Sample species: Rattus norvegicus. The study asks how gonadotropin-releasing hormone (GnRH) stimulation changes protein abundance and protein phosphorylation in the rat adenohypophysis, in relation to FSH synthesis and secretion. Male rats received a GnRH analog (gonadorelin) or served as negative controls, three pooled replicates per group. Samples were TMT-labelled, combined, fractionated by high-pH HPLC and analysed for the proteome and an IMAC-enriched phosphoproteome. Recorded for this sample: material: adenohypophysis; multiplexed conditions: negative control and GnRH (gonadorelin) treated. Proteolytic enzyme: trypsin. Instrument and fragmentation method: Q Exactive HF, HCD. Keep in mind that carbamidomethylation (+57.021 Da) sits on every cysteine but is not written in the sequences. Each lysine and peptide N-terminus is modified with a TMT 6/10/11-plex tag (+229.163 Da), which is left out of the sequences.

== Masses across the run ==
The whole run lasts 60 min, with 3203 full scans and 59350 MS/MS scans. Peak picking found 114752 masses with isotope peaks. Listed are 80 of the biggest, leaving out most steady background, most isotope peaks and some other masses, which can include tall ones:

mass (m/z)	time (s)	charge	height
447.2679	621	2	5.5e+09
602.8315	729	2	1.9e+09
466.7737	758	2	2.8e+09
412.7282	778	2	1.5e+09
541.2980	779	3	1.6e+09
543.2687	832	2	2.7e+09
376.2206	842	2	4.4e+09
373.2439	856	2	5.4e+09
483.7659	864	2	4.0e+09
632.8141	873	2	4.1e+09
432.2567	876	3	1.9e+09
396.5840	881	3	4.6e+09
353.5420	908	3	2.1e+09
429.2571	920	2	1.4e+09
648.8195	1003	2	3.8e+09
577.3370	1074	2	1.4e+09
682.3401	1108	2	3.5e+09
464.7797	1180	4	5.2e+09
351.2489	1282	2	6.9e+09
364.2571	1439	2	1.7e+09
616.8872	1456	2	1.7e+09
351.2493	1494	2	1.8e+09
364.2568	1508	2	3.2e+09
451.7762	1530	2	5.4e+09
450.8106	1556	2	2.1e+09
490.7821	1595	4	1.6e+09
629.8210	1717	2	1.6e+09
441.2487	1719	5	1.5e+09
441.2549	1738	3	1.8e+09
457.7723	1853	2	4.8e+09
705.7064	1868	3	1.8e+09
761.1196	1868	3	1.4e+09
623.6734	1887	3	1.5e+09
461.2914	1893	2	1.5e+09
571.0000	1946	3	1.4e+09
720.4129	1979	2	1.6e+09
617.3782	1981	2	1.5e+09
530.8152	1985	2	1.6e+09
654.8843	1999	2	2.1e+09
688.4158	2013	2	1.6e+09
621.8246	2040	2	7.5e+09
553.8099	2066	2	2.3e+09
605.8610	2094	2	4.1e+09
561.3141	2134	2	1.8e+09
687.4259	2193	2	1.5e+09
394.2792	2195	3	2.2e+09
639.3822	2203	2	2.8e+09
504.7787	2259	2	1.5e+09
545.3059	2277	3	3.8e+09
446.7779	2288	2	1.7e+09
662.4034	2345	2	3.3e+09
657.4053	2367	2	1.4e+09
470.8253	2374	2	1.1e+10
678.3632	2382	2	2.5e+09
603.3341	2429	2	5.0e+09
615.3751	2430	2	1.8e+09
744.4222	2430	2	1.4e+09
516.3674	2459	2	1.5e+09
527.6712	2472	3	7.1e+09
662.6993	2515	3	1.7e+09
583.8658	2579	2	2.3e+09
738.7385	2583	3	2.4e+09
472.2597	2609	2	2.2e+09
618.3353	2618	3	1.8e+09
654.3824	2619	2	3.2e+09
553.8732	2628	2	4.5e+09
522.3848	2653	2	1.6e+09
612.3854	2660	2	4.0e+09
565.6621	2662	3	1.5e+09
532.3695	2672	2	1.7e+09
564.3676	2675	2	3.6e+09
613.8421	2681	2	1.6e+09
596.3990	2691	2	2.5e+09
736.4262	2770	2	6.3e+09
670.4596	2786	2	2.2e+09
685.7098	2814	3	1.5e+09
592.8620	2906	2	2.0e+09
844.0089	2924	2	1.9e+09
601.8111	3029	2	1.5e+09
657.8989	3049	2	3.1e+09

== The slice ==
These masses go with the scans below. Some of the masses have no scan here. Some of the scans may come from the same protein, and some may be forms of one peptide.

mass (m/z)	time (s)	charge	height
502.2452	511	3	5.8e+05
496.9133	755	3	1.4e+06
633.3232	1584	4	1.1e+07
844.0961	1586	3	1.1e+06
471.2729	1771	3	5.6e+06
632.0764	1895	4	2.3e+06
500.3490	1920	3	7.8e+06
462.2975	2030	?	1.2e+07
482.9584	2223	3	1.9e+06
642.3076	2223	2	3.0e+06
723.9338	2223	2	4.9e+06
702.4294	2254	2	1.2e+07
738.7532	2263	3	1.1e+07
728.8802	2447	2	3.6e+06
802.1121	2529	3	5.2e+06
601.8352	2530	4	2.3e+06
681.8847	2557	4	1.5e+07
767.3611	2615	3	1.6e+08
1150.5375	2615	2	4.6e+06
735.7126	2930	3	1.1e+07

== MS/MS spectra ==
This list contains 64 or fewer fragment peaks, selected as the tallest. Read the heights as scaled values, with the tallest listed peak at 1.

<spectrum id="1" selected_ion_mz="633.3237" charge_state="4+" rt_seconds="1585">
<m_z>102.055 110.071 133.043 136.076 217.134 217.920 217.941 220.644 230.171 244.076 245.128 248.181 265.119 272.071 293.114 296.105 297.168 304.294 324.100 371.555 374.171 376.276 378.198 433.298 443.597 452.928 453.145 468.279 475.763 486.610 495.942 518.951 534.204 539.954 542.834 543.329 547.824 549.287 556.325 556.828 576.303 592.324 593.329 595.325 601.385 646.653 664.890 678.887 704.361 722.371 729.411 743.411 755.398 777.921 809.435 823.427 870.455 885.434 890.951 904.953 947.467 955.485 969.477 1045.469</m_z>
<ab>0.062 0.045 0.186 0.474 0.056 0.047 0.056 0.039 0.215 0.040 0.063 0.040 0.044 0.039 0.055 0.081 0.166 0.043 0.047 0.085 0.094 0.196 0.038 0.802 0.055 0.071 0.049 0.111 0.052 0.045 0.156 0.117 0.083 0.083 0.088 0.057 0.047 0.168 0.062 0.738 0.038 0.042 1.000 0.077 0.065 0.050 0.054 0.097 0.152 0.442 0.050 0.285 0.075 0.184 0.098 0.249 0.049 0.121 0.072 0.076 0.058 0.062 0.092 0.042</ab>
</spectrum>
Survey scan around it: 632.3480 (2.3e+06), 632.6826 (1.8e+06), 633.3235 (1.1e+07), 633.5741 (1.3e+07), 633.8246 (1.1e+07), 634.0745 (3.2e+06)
Top candidate: THTGEKPFECYECGK
Estimated probability: 99%
Also possible: none close
Source protein: Zinc finger protein 37 (Zfp37, A0A8I6AAE9)
Ions assigned:
m/z 376.276: y(1)
m/z 433.298: y(2)
m/z 593.329: y(3)
m/z 297.168: y(3)++
m/z 722.371: y(4)
m/z 885.434: y(5)
m/z 1045.469: y(6)
m/z 468.279: b(2)
m/z 755.398: b(5)
m/z 378.198: b(5)++
m/z 556.828: b(6)++
m/z 371.555: b(6)+++
m/z 678.887: b(8)++
m/z 452.928: b(8)+++
m/z 743.411: b(9)++
m/z 495.942: b(9)+++
m/z 823.427: b(10)++
m/z 549.287: b(10)+++
m/z 904.953: b(11)++
m/z 969.477: b(12)++
m/z 646.653: b(12)+++
m/z 576.303: y(3)-NH3
m/z 704.361: y(4)-H2O
m/z 547.824: b(6)-H2O++
m/z 217.134: int(PF-CO)
m/z 245.128: int(PF)
m/z 265.119: int(YE-CO)
m/z 293.114: int(YE)
m/z 296.105: int(CY-CO)
m/z 324.100: int(CY)
m/z 374.171: int(PFE)
m/z 453.145: int(ECY)
m/z 534.204: int(PFEC)
m/z 102.055: immonium E
m/z 110.071: immonium H
m/z 133.043: immonium C(cam)
m/z 136.076: immonium Y
m/z 230.171: intact tag

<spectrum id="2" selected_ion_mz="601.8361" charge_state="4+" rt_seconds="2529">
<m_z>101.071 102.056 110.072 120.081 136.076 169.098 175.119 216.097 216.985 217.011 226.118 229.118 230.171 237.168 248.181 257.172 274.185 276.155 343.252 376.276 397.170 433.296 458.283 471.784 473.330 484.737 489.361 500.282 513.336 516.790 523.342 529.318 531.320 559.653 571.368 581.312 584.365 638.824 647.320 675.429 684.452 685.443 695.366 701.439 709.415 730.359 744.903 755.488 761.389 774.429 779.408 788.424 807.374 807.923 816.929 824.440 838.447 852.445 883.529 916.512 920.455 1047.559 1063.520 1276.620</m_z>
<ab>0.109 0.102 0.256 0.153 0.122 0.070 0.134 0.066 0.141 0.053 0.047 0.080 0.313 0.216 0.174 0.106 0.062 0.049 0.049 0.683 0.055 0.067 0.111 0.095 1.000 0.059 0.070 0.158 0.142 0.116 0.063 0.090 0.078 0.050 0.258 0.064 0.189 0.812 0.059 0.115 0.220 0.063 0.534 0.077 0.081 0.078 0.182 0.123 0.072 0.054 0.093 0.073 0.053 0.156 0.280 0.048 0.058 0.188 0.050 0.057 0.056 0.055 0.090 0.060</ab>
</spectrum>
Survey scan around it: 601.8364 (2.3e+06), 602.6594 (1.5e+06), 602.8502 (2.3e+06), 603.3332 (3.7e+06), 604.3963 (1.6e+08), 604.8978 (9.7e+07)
Top candidate: RVTFPSDEDIVSGAVEPK
Estimated probability: 99%
Also possible: none close
Source protein: Protein phosphatase 1 regulatory subunit 37 (Ppp1r37, B2RYF1)
Ions assigned:
m/z 376.276: y(1)
m/z 473.330: y(2)
m/z 237.168: y(2)++
m/z 701.439: y(4)
m/z 516.790: b(7)++
m/z 581.312: b(8)++
m/z 1276.620: b(9)
m/z 638.824: b(9)++
m/z 695.366: b(10)++
m/z 744.903: b(11)++
m/z 788.424: b(12)++
m/z 816.929: b(13)++
m/z 852.445: b(14)++
m/z 584.365: y(3)-H2O
m/z 779.408: b(12)-H2O++
m/z 807.923: b(13)-H2O++
m/z 216.097: int(SGA)
m/z 229.118: int(DI)
m/z 102.056: immonium E
m/z 120.081: immonium F
m/z 230.171: intact tag

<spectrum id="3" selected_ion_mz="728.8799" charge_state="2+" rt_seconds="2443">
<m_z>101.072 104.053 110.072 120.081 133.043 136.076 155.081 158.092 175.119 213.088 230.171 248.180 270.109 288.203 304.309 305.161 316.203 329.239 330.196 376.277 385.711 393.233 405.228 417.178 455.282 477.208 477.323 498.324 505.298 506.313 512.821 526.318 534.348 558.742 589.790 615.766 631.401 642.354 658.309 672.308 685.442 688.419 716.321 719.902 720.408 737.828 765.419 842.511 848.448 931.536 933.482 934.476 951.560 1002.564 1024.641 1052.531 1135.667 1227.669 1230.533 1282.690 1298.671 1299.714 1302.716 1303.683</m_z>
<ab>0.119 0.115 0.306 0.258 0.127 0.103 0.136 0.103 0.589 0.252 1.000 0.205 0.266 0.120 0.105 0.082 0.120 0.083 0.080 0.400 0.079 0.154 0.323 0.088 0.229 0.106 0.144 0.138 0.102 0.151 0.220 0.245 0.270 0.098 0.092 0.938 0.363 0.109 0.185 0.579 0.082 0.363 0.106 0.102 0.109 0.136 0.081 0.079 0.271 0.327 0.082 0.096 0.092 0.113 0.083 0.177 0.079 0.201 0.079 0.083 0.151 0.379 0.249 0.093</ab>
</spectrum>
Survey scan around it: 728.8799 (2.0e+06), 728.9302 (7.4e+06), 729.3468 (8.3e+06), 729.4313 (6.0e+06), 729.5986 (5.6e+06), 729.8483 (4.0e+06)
Top candidate: YIMQATDVMR
Estimated probability: 90%
Also possible: none close
Source protein: Phosphatidylinositol-3,4,5-trisphosphate-dependent Rac exchange factor 2 (Prex2, A0ABK0L6V7)
Ions assigned:
m/z 175.119: y(1)
m/z 405.228: y(3)
m/z 393.233: b(1)
m/z 506.313: b(2)
m/z 765.419: b(4)
m/z 1052.531: b(7)
m/z 158.092: y(1)-NH3
m/z 101.072: immonium Q
m/z 104.053: immonium M
m/z 136.076: immonium Y
m/z 230.171: intact tag

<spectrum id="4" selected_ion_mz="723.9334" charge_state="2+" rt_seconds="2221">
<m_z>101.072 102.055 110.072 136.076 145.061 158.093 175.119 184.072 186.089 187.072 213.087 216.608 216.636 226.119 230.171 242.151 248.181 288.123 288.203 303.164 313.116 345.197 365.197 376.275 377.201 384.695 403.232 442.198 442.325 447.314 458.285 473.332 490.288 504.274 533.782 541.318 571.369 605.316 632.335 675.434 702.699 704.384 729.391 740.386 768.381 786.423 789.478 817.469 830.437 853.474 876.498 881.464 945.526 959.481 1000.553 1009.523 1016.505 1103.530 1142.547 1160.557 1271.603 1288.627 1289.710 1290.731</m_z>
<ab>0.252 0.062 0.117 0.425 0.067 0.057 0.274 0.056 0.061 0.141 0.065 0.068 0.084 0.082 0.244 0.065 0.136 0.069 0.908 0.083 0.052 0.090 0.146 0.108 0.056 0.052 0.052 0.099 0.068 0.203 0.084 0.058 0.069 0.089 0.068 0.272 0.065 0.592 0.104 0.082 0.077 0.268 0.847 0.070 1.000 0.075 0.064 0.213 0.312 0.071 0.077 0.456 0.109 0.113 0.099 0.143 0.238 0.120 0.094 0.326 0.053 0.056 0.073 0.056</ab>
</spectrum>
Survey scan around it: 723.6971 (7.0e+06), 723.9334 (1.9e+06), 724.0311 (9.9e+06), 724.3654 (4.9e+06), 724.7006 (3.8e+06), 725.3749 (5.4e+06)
Top candidate: DIISQVDAK
Estimated probability: 90%
Also possible: none close
Source protein: Rho/Rac guanine nucleotide exchange factor 18 (Arhgef18, A0A8I5ZLL3)
Ions assigned:
m/z 376.275: y(1)
m/z 447.314: y(2)
m/z 789.478: y(5)
m/z 876.498: y(6)
m/z 345.197: b(1)
m/z 458.285: b(2)
m/z 571.369: b(3)
m/z 1000.553: b(7)
m/z 101.072: immonium Q
m/z 230.171: intact tag
Another precursor seems to contribute: M[+15.9949]LDYLQGSGETPQTDIR (3+, m/z 723.70): y(1) 175.119, y(2) 288.203, y(3) 403.232, b(2) 490.288, b(3) 605.316, y(5) 632.335, y(6) 729.391, b(4) 768.381, y(7) 830.437, b(5) 881.464, y(8) 959.481, b(6) 1009.523, y(9) 1016.505, y(10) 1103.530, y(11) 1160.557

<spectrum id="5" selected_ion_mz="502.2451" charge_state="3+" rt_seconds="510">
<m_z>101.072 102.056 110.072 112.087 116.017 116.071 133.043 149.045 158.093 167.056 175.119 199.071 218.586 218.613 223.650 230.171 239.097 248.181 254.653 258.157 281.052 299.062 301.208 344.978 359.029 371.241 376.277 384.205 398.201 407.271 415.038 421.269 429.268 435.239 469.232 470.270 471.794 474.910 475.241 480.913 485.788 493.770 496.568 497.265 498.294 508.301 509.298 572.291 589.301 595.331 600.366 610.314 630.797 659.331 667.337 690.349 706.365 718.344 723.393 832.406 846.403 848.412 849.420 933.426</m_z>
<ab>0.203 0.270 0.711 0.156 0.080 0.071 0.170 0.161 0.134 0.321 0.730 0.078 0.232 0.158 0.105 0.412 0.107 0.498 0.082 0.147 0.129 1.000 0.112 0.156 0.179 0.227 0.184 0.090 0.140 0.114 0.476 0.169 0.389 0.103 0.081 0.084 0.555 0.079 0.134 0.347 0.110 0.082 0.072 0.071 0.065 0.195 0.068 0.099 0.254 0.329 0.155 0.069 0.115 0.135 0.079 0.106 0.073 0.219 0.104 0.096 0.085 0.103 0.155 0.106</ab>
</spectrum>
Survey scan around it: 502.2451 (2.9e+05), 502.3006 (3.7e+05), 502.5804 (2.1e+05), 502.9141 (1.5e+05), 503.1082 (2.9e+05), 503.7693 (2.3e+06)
Top candidate: AQCEQSHLM[+15.9949]R
Estimated probability: 99%
Also possible: none close
Source protein: MCC regulator of WNT signaling pathway (Mcc, A0A0G2K6G7)
Ions assigned:
m/z 175.119: y(1)
m/z 435.239: y(3)
m/z 572.291: y(4)
m/z 659.331: y(5)
m/z 301.208: b(1)
m/z 429.268: b(2)
m/z 589.301: b(3)
m/z 718.344: b(4)
m/z 846.403: b(5)
m/z 933.426: b(6)
m/z 158.093: y(1)-NH3
m/z 258.157: y(2)-CH4SO
m/z 371.241: y(3)-CH4SO
m/z 508.301: y(4)-CH4SO
m/z 595.331: y(5)-CH4SO
m/z 723.393: y(6)-CH4SO
m/z 690.349: a(4)
m/z 480.913: parent-CH4SO+++
m/z 496.568: parent-NH3+++
m/z 101.072: immonium Q
m/z 102.056: immonium E
m/z 110.072: immonium H
m/z 112.087: immonium R-NH3
m/z 133.043: immonium C(cam)
m/z 230.171: intact tag

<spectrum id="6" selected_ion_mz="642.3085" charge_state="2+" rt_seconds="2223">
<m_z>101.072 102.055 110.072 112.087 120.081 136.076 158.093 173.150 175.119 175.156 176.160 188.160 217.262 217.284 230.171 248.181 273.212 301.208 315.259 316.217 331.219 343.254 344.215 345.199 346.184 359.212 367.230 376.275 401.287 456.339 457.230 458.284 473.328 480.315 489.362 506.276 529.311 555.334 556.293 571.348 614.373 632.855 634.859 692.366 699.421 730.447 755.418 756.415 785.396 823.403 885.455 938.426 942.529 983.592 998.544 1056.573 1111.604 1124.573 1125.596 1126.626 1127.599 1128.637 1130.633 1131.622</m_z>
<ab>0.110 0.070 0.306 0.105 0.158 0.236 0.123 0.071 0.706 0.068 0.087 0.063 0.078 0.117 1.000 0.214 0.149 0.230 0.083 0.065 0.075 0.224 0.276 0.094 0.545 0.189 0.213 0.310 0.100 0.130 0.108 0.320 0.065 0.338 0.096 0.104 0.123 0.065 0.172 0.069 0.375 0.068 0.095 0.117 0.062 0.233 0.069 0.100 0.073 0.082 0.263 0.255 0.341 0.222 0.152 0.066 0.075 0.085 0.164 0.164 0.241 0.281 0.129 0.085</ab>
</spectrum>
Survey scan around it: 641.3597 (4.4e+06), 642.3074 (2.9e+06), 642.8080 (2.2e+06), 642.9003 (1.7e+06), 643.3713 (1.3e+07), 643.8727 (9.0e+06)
Top candidate: EFWMDGNR
Estimated probability: 99%
Also possible: none close
Source protein: Erbin (Erbin, A0A8I6AE43)
Ions assigned:
m/z 175.119: y(1)
m/z 346.184: y(3)
m/z 359.212: b(1)
m/z 506.276: b(2)
m/z 692.366: b(3)
m/z 823.403: b(4)
m/z 938.426: b(5)
m/z 158.093: y(1)-NH3
m/z 331.219: a(1)
m/z 102.055: immonium E
m/z 112.087: immonium R-NH3
m/z 120.081: immonium F
m/z 230.171: intact tag

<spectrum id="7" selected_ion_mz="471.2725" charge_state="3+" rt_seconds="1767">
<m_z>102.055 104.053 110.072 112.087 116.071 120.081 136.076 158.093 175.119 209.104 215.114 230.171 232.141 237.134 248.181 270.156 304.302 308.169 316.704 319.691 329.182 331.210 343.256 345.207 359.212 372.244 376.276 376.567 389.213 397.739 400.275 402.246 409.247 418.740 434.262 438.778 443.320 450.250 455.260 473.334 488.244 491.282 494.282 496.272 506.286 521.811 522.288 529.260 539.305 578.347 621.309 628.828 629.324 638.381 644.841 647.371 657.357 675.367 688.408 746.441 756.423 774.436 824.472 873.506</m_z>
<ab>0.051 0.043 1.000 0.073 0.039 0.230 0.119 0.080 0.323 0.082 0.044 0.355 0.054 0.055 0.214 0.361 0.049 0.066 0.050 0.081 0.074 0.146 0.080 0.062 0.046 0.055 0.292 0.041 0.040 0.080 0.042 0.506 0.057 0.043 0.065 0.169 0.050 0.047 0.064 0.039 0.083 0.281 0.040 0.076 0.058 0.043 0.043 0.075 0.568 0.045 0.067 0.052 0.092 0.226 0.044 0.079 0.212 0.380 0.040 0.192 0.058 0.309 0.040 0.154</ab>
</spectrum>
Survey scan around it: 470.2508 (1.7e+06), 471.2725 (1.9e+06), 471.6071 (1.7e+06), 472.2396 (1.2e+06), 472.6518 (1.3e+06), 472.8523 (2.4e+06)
Top candidate: GFGPSVVHAVGR
Estimated probability: 99%
Also possible: none close
Source protein: Phosphatidylinositol-3,4,5-trisphosphate-dependent Rac exchange factor 2 (Prex2, A0ABK0L6V7)
Ions assigned:
m/z 175.119: y(1)
m/z 232.141: y(2)
m/z 331.210: y(3)
m/z 402.246: y(4)
m/z 539.305: y(5)
m/z 270.156: y(5)++
m/z 638.381: y(6)
m/z 319.691: y(6)++
m/z 824.472: y(8)
m/z 434.262: b(2)
m/z 491.282: b(3)
m/z 675.367: b(5)
m/z 774.436: b(6)
m/z 873.506: b(7)
m/z 158.093: y(1)-NH3
m/z 215.114: y(2)-NH3
m/z 657.357: b(5)-H2O
m/z 756.423: b(6)-H2O
m/z 647.371: a(5)
m/z 746.441: a(6)
m/z 209.104: int(HA)
m/z 237.134: int(VH)
m/z 110.072: immonium H
m/z 112.087: immonium R-NH3
m/z 120.081: immonium F
m/z 230.171: intact tag

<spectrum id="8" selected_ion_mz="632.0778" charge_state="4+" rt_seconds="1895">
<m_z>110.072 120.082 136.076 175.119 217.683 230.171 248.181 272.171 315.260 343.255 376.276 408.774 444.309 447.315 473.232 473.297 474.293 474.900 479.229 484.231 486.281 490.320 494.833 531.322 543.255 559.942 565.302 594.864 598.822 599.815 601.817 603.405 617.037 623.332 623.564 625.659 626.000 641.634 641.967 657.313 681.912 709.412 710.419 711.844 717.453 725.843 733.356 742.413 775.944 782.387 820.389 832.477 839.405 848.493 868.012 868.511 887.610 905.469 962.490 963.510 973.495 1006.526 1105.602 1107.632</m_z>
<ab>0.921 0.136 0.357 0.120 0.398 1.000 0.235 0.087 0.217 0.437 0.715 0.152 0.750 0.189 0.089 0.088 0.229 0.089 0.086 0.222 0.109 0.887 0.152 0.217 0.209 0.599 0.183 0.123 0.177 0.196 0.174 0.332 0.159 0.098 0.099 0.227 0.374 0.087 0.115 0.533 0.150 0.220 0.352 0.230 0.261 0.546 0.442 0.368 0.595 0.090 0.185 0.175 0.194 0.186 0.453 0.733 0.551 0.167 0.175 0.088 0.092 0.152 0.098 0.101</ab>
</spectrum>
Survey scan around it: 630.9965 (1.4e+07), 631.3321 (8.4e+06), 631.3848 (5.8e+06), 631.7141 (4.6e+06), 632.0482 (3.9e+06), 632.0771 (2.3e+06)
Top candidate: ATSEDSHQLDHINMNLNK
Estimated probability: 99%
Also possible: none close
Source protein: Erbin (Erbin, A0A8I6AE43)
Ions assigned:
m/z 376.276: y(1)
m/z 490.320: y(2)
m/z 603.405: y(3)
m/z 717.453: y(4)
m/z 848.493: y(5)
m/z 733.356: b(5)
m/z 820.389: b(6)
m/z 479.229: b(7)++
m/z 543.255: b(8)++
m/z 657.313: b(10)++
m/z 725.843: b(11)++
m/z 484.231: b(11)+++
m/z 782.387: b(12)++
m/z 839.405: b(13)++
m/z 559.942: b(13)+++
m/z 641.634: b(15)+++
m/z 473.297: y(2)-NH3
m/z 110.072: immonium H
m/z 230.171: intact tag
m/z 641.967: b(15)+++ M+1

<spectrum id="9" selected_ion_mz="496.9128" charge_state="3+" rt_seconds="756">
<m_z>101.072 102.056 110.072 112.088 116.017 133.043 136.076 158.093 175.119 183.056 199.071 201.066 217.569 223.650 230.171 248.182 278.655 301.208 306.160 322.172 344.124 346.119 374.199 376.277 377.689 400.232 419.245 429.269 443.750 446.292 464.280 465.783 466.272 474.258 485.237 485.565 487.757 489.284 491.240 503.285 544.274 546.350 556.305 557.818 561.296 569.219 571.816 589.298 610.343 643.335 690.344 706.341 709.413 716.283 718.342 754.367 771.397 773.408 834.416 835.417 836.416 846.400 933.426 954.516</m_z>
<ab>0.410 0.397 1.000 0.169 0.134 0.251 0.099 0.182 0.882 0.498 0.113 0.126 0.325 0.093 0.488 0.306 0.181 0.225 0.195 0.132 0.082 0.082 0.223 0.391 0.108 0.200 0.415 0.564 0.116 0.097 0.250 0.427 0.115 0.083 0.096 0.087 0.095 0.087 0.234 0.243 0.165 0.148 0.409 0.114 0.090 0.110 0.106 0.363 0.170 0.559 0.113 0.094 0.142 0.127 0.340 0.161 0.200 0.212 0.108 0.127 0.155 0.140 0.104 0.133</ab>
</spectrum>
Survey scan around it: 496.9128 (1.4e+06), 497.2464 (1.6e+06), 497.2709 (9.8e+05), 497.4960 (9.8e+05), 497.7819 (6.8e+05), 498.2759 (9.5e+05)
Compared with scan 5, the neutral mass is about 16.00 Da lighter. The peaks in common include that scan's b(1), b(2), b(3), b(4), b(5), b(6) and y(1). Moved by the same mass: that scan's y(3) to 419.245, y(4) to 556.305, y(5) to 643.335.
Top candidate: AQCEQSHLMR
Estimated probability: 99%
Also possible: none close
Source protein: MCC regulator of WNT signaling pathway (Mcc, A0A0G2K6G7)
Ions assigned:
m/z 175.119: y(1)
m/z 306.160: y(2)
m/z 419.245: y(3)
m/z 556.305: y(4)
m/z 278.655: y(4)++
m/z 643.335: y(5)
m/z 322.172: y(5)++
m/z 771.397: y(6)
m/z 301.208: b(1)
m/z 429.269: b(2)
m/z 589.298: b(3)
m/z 718.342: b(4)
m/z 846.400: b(5)
m/z 933.426: b(6)
m/z 158.093: y(1)-NH3
m/z 754.367: y(6)-NH3
m/z 377.689: y(6)-NH3++
m/z 561.296: a(3)
m/z 690.344: a(4)
m/z 491.240: parent-NH3+++
m/z 101.072: immonium Q
m/z 102.056: immonium E
m/z 110.072: immonium H
m/z 112.088: immonium R-NH3
m/z 133.043: immonium C(cam)
m/z 230.171: intact tag

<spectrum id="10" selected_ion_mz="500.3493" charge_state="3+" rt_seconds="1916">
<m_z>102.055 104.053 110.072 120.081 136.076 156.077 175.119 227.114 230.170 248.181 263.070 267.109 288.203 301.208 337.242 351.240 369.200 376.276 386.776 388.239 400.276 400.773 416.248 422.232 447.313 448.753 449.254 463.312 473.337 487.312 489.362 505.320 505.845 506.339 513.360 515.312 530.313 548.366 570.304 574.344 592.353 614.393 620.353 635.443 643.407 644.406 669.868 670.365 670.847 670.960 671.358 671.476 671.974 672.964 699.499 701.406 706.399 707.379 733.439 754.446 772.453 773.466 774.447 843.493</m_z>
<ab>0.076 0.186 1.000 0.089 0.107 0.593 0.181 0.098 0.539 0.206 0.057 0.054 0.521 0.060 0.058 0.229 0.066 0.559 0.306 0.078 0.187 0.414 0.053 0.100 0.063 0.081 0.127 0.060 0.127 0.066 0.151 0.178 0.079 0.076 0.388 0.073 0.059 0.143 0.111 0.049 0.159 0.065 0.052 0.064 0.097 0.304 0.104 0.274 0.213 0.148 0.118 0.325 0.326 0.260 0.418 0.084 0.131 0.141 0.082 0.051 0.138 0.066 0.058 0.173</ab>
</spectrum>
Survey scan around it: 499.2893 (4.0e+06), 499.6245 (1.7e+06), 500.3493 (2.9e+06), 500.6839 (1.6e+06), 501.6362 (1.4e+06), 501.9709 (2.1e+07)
Top candidate: NKVPIIK
Estimated probability: 90%
Also possible: none close
Source protein: Phosphatidylinositol-3,4,5-trisphosphate-dependent Rac exchange factor 2 (Prex2, A0ABK0L6V7)
Ions assigned:
m/z 376.276: y(1)
m/z 489.362: y(2)
m/z 699.499: y(4)
m/z 351.240: b(2)++
m/z 400.773: b(3)++
m/z 505.845: b(5)++
m/z 230.170: intact tag

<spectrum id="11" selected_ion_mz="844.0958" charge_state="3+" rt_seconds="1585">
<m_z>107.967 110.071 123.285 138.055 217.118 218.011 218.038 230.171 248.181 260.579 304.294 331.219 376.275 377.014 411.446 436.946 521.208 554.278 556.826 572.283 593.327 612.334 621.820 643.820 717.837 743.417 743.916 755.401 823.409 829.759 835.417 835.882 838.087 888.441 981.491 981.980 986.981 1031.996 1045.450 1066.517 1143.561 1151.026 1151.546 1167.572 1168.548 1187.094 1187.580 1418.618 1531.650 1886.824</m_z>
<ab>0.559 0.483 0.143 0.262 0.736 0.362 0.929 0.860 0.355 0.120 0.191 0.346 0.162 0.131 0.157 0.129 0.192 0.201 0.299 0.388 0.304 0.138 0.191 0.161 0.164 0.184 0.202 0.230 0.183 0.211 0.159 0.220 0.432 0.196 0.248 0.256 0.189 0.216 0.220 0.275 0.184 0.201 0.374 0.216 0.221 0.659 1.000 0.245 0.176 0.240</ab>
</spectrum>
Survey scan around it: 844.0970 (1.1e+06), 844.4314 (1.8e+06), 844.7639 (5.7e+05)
Same neutral mass as scan 1, in a different charge state and at about the same time. Recurring here: that scan's b(5), b(6)++, b(9)++, b(10)++, y(1), y(3) and y(6).
Top candidate: THTGEKPFECYECGK
Estimated probability: 99%
Also possible: none close
Source protein: Zinc finger protein 37 (Zfp37, A0A8I6AAE9)
Ions assigned:
m/z 376.275: y(1)
m/z 593.327: y(3)
m/z 1045.450: y(6)
m/z 1418.618: y(9)
m/z 888.441: y(10)++
m/z 981.491: y(12)++
m/z 1031.996: y(13)++
m/z 331.219: b(1)
m/z 755.401: b(5)
m/z 556.826: b(6)++
m/z 743.417: b(9)++
m/z 823.409: b(10)++
m/z 838.087: parent-H2O+++
m/z 110.071: immonium H
m/z 230.171: intact tag
m/z 743.916: b(9)++ M+1

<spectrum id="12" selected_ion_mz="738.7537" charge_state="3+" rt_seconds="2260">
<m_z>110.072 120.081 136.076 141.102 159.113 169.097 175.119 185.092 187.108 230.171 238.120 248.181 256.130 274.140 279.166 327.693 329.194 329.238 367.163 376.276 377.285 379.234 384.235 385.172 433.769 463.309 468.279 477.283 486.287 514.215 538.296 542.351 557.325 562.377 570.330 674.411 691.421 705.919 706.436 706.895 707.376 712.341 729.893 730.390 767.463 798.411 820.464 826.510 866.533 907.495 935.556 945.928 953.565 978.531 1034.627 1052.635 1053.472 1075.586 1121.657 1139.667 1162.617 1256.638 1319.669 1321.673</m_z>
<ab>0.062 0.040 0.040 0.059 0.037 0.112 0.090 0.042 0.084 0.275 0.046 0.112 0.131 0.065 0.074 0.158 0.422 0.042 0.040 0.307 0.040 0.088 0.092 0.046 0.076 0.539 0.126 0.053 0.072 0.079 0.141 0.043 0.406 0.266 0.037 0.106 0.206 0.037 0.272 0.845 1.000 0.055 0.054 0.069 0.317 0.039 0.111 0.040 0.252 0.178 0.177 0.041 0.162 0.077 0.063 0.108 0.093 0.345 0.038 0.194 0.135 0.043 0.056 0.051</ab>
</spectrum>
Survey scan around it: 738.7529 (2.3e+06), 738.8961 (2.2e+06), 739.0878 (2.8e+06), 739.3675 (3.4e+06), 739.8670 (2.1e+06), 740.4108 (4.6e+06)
Top candidate: QQAPLVSVSPASEEVSK
Estimated probability: 99%
Also possible: none close
Source protein: Brefeldin A-inhibited guanine nucleotide-exchange protein 1 (Arfgef1, D4A631)
Ions assigned:
m/z 376.276: y(1)
m/z 463.309: y(2)
m/z 562.377: y(3)
m/z 691.421: y(4)
m/z 820.464: y(5)
m/z 907.495: y(6)
m/z 978.531: y(7)
m/z 1075.586: y(8)
m/z 538.296: y(8)++
m/z 1162.617: y(9)
m/z 486.287: b(2)
m/z 557.325: b(3)
m/z 767.463: b(5)
m/z 866.533: b(6)
m/z 953.565: b(7)
m/z 1052.635: b(8)
m/z 1139.667: b(9)
m/z 468.279: b(2)-H2O
m/z 935.556: b(7)-H2O
m/z 1034.627: b(8)-H2O
m/z 1121.657: b(9)-H2O
m/z 141.102: int(AP-CO)
m/z 159.113: int(VS-CO)
m/z 169.097: int(AP)
m/z 185.092: int(SP)
m/z 187.108: int(VS)
m/z 238.120: int(SPA-H2O)
m/z 256.130: int(SPA)
m/z 274.140: int(SVS)
m/z 385.172: int(PASE)
m/z 514.215: int(PASEE)
m/z 230.171: intact tag

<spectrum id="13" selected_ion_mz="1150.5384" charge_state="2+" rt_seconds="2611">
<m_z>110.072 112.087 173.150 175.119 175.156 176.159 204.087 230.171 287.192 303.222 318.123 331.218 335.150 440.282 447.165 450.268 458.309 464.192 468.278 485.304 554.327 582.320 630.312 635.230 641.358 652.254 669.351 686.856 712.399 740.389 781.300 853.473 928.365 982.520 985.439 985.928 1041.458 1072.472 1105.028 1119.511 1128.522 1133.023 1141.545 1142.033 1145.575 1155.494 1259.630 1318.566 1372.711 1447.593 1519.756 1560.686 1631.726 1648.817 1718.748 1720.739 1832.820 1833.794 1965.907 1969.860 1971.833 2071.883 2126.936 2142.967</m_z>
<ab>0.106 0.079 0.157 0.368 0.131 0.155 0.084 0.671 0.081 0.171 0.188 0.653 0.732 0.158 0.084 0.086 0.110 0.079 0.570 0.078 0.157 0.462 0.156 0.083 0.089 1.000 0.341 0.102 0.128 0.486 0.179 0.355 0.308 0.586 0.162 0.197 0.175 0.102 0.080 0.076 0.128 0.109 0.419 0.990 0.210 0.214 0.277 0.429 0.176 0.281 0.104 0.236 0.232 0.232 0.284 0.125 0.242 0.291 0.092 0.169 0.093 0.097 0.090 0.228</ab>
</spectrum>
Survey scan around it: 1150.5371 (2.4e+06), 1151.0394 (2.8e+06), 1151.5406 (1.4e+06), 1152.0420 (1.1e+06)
Top candidate: THNSALEYNIFEGMECR
Estimated probability: 99%
Also possible: none close
Source protein: Dihydropyrimidinase-related protein 2 (Dpysl2, P47942)
Ions assigned:
m/z 175.119: y(1)
m/z 335.150: y(2)
m/z 464.192: y(3)
m/z 652.254: y(5)
m/z 781.300: y(6)
m/z 928.365: y(7)
m/z 1041.458: y(8)
m/z 1155.494: y(9)
m/z 1318.566: y(10)
m/z 1447.593: y(11)
m/z 1560.686: y(12)
m/z 1631.726: y(13)
m/z 1718.748: y(14)
m/z 1832.820: y(15)
m/z 1969.860: y(16)
m/z 985.439: y(16)++
m/z 331.218: b(1)
m/z 468.278: b(2)
m/z 582.320: b(3)
m/z 669.351: b(4)
m/z 740.389: b(5)
m/z 853.473: b(6)
m/z 982.520: b(7)
m/z 1145.575: b(8)
m/z 1259.630: b(9)
m/z 630.312: b(9)++
m/z 1372.711: b(10)
m/z 686.856: b(10)++
m/z 1519.756: b(11)
m/z 1648.817: b(12)
m/z 1965.907: b(15)
m/z 318.123: y(2)-NH3
m/z 447.165: y(3)-NH3
m/z 635.230: y(5)-NH3
m/z 450.268: b(2)-H2O
m/z 303.222: a(1)
m/z 440.282: a(2)
m/z 554.327: a(3)
m/z 641.358: a(4)
m/z 712.399: a(5)
m/z 1141.545: parent-H2O++
m/z 1142.033: parent-NH3++
m/z 110.072: immonium H
m/z 112.087: immonium R-NH3
m/z 230.171: intact tag

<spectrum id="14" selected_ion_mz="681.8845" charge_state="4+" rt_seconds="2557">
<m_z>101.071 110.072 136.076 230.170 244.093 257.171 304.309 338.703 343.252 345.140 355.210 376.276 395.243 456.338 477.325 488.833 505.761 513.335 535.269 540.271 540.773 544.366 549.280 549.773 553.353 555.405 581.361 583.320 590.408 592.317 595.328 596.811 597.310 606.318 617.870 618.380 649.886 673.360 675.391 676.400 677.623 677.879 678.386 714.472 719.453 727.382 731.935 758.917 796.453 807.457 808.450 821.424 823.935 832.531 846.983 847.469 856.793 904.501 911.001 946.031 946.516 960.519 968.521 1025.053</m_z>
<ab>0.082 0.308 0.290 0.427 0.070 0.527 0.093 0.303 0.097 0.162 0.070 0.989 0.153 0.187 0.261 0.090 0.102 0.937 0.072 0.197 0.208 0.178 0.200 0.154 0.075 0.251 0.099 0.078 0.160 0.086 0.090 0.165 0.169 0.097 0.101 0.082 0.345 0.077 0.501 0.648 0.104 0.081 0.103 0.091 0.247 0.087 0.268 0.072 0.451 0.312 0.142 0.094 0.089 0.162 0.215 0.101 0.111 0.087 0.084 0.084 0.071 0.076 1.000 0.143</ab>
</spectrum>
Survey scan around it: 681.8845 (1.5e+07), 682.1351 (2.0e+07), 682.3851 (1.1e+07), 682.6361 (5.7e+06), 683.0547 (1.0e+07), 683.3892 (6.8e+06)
Top candidate: YLLKEEDLETQDIYHK
Estimated probability: 99%
Also possible: none close
Source protein: Phosphatidylinositol-3,4,5-trisphosphate-dependent Rac exchange factor 2 (Prex2, A0ABK0L6V7)
Ions assigned:
m/z 376.276: y(1)
m/z 513.335: y(2)
m/z 257.171: y(2)++
m/z 676.400: y(3)
m/z 338.703: y(3)++
m/z 395.243: y(4)++
m/z 904.501: y(5)
m/z 488.833: b(4)++
m/z 553.353: b(5)++
m/z 617.870: b(6)++
m/z 675.391: b(7)++
m/z 731.935: b(8)++
m/z 796.453: b(9)++
m/z 846.983: b(10)++
m/z 911.001: b(11)++
m/z 968.521: b(12)++
m/z 1025.053: b(13)++
m/z 677.623: parent-NH3++++
m/z 244.093: int(QD)
m/z 345.140: int(TQD)
m/z 101.071: immonium Q
m/z 110.072: immonium H
m/z 136.076: immonium Y
m/z 230.170: intact tag
m/z 677.879: parent-NH3++++ M+1

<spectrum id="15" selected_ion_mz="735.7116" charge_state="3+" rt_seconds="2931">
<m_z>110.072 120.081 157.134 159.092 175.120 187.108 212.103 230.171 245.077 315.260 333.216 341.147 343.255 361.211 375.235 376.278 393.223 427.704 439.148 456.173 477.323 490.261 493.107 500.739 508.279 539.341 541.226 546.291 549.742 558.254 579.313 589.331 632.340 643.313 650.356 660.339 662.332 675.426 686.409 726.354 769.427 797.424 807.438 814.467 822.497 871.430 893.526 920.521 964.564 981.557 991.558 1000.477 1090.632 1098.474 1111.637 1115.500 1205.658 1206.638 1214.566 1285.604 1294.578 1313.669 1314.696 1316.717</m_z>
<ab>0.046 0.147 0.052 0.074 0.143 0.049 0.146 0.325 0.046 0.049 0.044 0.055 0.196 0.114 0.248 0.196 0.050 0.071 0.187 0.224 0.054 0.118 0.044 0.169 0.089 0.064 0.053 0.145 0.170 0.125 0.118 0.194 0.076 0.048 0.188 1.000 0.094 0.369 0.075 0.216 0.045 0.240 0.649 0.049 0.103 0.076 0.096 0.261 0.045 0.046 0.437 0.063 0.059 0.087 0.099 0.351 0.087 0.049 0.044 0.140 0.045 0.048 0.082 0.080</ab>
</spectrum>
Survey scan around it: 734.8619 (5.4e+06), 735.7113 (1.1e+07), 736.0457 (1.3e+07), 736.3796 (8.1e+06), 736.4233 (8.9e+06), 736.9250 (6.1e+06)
Top candidate: VGCNPNEDVAIFAVDSLR
Estimated probability: 99%
Also possible: none close
Source protein: Brefeldin A-inhibited guanine nucleotide-exchange protein 1 (Arfgef1, D4A631) (or a close relative)
Ions assigned:
m/z 175.120: y(1)
m/z 375.235: y(3)
m/z 490.261: y(4)
m/z 589.331: y(5)
m/z 807.438: y(7)
m/z 920.521: y(8)
m/z 991.558: y(9)
m/z 1090.632: y(10)
m/z 1205.658: y(11)
m/z 546.291: b(3)
m/z 660.339: b(4)
m/z 871.430: b(6)
m/z 1000.477: b(7)
m/z 1115.500: b(8)
m/z 1214.566: b(9)
m/z 1285.604: b(10)
m/z 643.313: b(4)-NH3
m/z 1098.474: b(8)-NH3
m/z 632.340: a(4)
m/z 212.103: int(NP)
m/z 245.077: int(ED)
m/z 341.147: int(PNE)
m/z 456.173: int(PNED)
m/z 120.081: immonium F
m/z 230.171: intact tag
Another precursor seems to contribute: MFAAFPTTK (2+, m/z 736.42): y(1) 376.278, y(2) 477.323, b(2) 508.279, b(3) 579.313, b(4) 650.356, y(4) 675.426, b(5) 797.424, y(5) 822.497, y(6) 893.526, y(7) 964.564, y(8) 1111.637

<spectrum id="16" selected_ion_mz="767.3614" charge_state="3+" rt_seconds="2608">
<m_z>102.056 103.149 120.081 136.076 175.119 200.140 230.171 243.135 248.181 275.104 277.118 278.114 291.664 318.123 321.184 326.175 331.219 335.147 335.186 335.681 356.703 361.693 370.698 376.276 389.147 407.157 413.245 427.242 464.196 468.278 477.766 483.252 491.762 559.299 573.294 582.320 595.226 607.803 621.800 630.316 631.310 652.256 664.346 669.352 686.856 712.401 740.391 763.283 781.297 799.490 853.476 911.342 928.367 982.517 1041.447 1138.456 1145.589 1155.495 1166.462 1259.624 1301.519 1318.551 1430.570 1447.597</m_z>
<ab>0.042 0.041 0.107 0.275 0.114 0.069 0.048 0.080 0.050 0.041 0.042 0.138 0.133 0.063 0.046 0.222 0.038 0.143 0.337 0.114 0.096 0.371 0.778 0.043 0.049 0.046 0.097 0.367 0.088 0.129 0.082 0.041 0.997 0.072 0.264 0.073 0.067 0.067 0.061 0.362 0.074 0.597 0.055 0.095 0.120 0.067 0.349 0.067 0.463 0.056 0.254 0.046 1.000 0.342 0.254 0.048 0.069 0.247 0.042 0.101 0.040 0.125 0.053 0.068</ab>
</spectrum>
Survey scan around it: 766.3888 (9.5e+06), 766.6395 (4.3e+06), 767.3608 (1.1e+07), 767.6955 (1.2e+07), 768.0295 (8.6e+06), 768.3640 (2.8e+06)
Same neutral mass as scan 13, in a different charge state and at about the same time. The peaks in common include that scan's y(3), y(5), y(6), y(7), y(8), y(9), y(10) and y(11).
Top candidate: THNSALEYNIFEGMECR
Estimated probability: 99%
Also possible: none close
Source protein: Dihydropyrimidinase-related protein 2 (Dpysl2, P47942)
Ions assigned:
m/z 175.119: y(1)
m/z 335.147: y(2)
m/z 464.196: y(3)
m/z 652.256: y(5)
m/z 781.297: y(6)
m/z 928.367: y(7)
m/z 1041.447: y(8)
m/z 1155.495: y(9)
m/z 1318.551: y(10)
m/z 1447.597: y(11)
m/z 331.219: b(1)
m/z 468.278: b(2)
m/z 582.320: b(3)
m/z 291.664: b(3)++
m/z 669.352: b(4)
m/z 740.391: b(5)
m/z 370.698: b(5)++
m/z 853.476: b(6)
m/z 427.242: b(6)++
m/z 982.517: b(7)
m/z 491.762: b(7)++
m/z 1145.589: b(8)
m/z 573.294: b(8)++
m/z 1259.624: b(9)
m/z 630.316: b(9)++
m/z 686.856: b(10)++
m/z 318.123: y(2)-NH3
m/z 763.283: y(6)-H2O
m/z 911.342: y(7)-NH3
m/z 1430.570: y(11)-NH3
m/z 326.175: b(4)-H2O++
m/z 361.693: b(5)-H2O++
m/z 483.252: b(7)-NH3++
m/z 621.800: b(9)-NH3++
m/z 243.135: int(LE)
m/z 277.118: int(FE)
m/z 278.114: int(YN)
m/z 389.147: int(EYN-H2O)
m/z 407.157: int(EYN)
m/z 102.056: immonium E
m/z 120.081: immonium F
m/z 136.076: immonium Y
m/z 230.171: intact tag

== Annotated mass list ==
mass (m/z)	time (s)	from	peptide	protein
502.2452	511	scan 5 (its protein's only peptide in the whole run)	AQCEQSHLM[+15.9949]R	Mcc (rests on one peptide)
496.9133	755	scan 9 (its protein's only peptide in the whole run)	AQCEQSHLMR	Mcc (rests on one peptide)
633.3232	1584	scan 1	THTGEKPFECYECGK	Zfp37
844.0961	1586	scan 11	THTGEKPFECYECGK	Zfp37
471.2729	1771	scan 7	GFGPSVVHAVGR	Prex2
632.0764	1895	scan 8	ATSEDSHQLDHINMNLNK	Erbin
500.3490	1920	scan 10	NKVPIIK	Prex2
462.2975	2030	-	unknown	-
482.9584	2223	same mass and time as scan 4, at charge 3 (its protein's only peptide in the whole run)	DIISQVDAK	Arhgef18 (rests on one peptide)
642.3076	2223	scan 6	EFWMDGNR	Erbin
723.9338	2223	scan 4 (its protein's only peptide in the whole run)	DIISQVDAK	Arhgef18 (rests on one peptide)
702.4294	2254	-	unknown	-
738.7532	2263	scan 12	QQAPLVSVSPASEEVSK	Arfgef1
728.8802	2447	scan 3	YIMQATDVMR	Prex2
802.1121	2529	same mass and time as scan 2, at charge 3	RVTFPSDEDIVSGAVEPK	Ppp1r37
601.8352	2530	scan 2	RVTFPSDEDIVSGAVEPK	Ppp1r37
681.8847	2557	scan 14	YLLKEEDLETQDIYHK	Prex2
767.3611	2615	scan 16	THNSALEYNIFEGMECR	Dpysl2
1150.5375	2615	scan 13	THNSALEYNIFEGMECR	Dpysl2
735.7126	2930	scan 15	VGCNPNEDVAIFAVDSLR	Arfgef1 (or a close relative)

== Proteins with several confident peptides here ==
- Scans 3, 7, 10 and 14: 4 peptides of Phosphatidylinositol-3,4,5-trisphosphate-dependent Rac exchange factor 2 (Prex2, A0ABK0L6V7). These scans cover residues 603-609, 685-696, 1005-1020 and 1550-1559 of its 1598 residues.
- Scans 6 and 8: 2 peptides of Erbin (Erbin, A0A8I6AE43). These scans cover residues 211-218 and 749-766 of its 1451 residues.
- Scans 12 and 15: 2 peptides of Brefeldin A-inhibited guanine nucleotide-exchange protein 1 (Arfgef1, D4A631). These scans cover residues 1195-1212 and 1582-1598 of its 1846 residues. 1 of the peptides could also come from a close relative.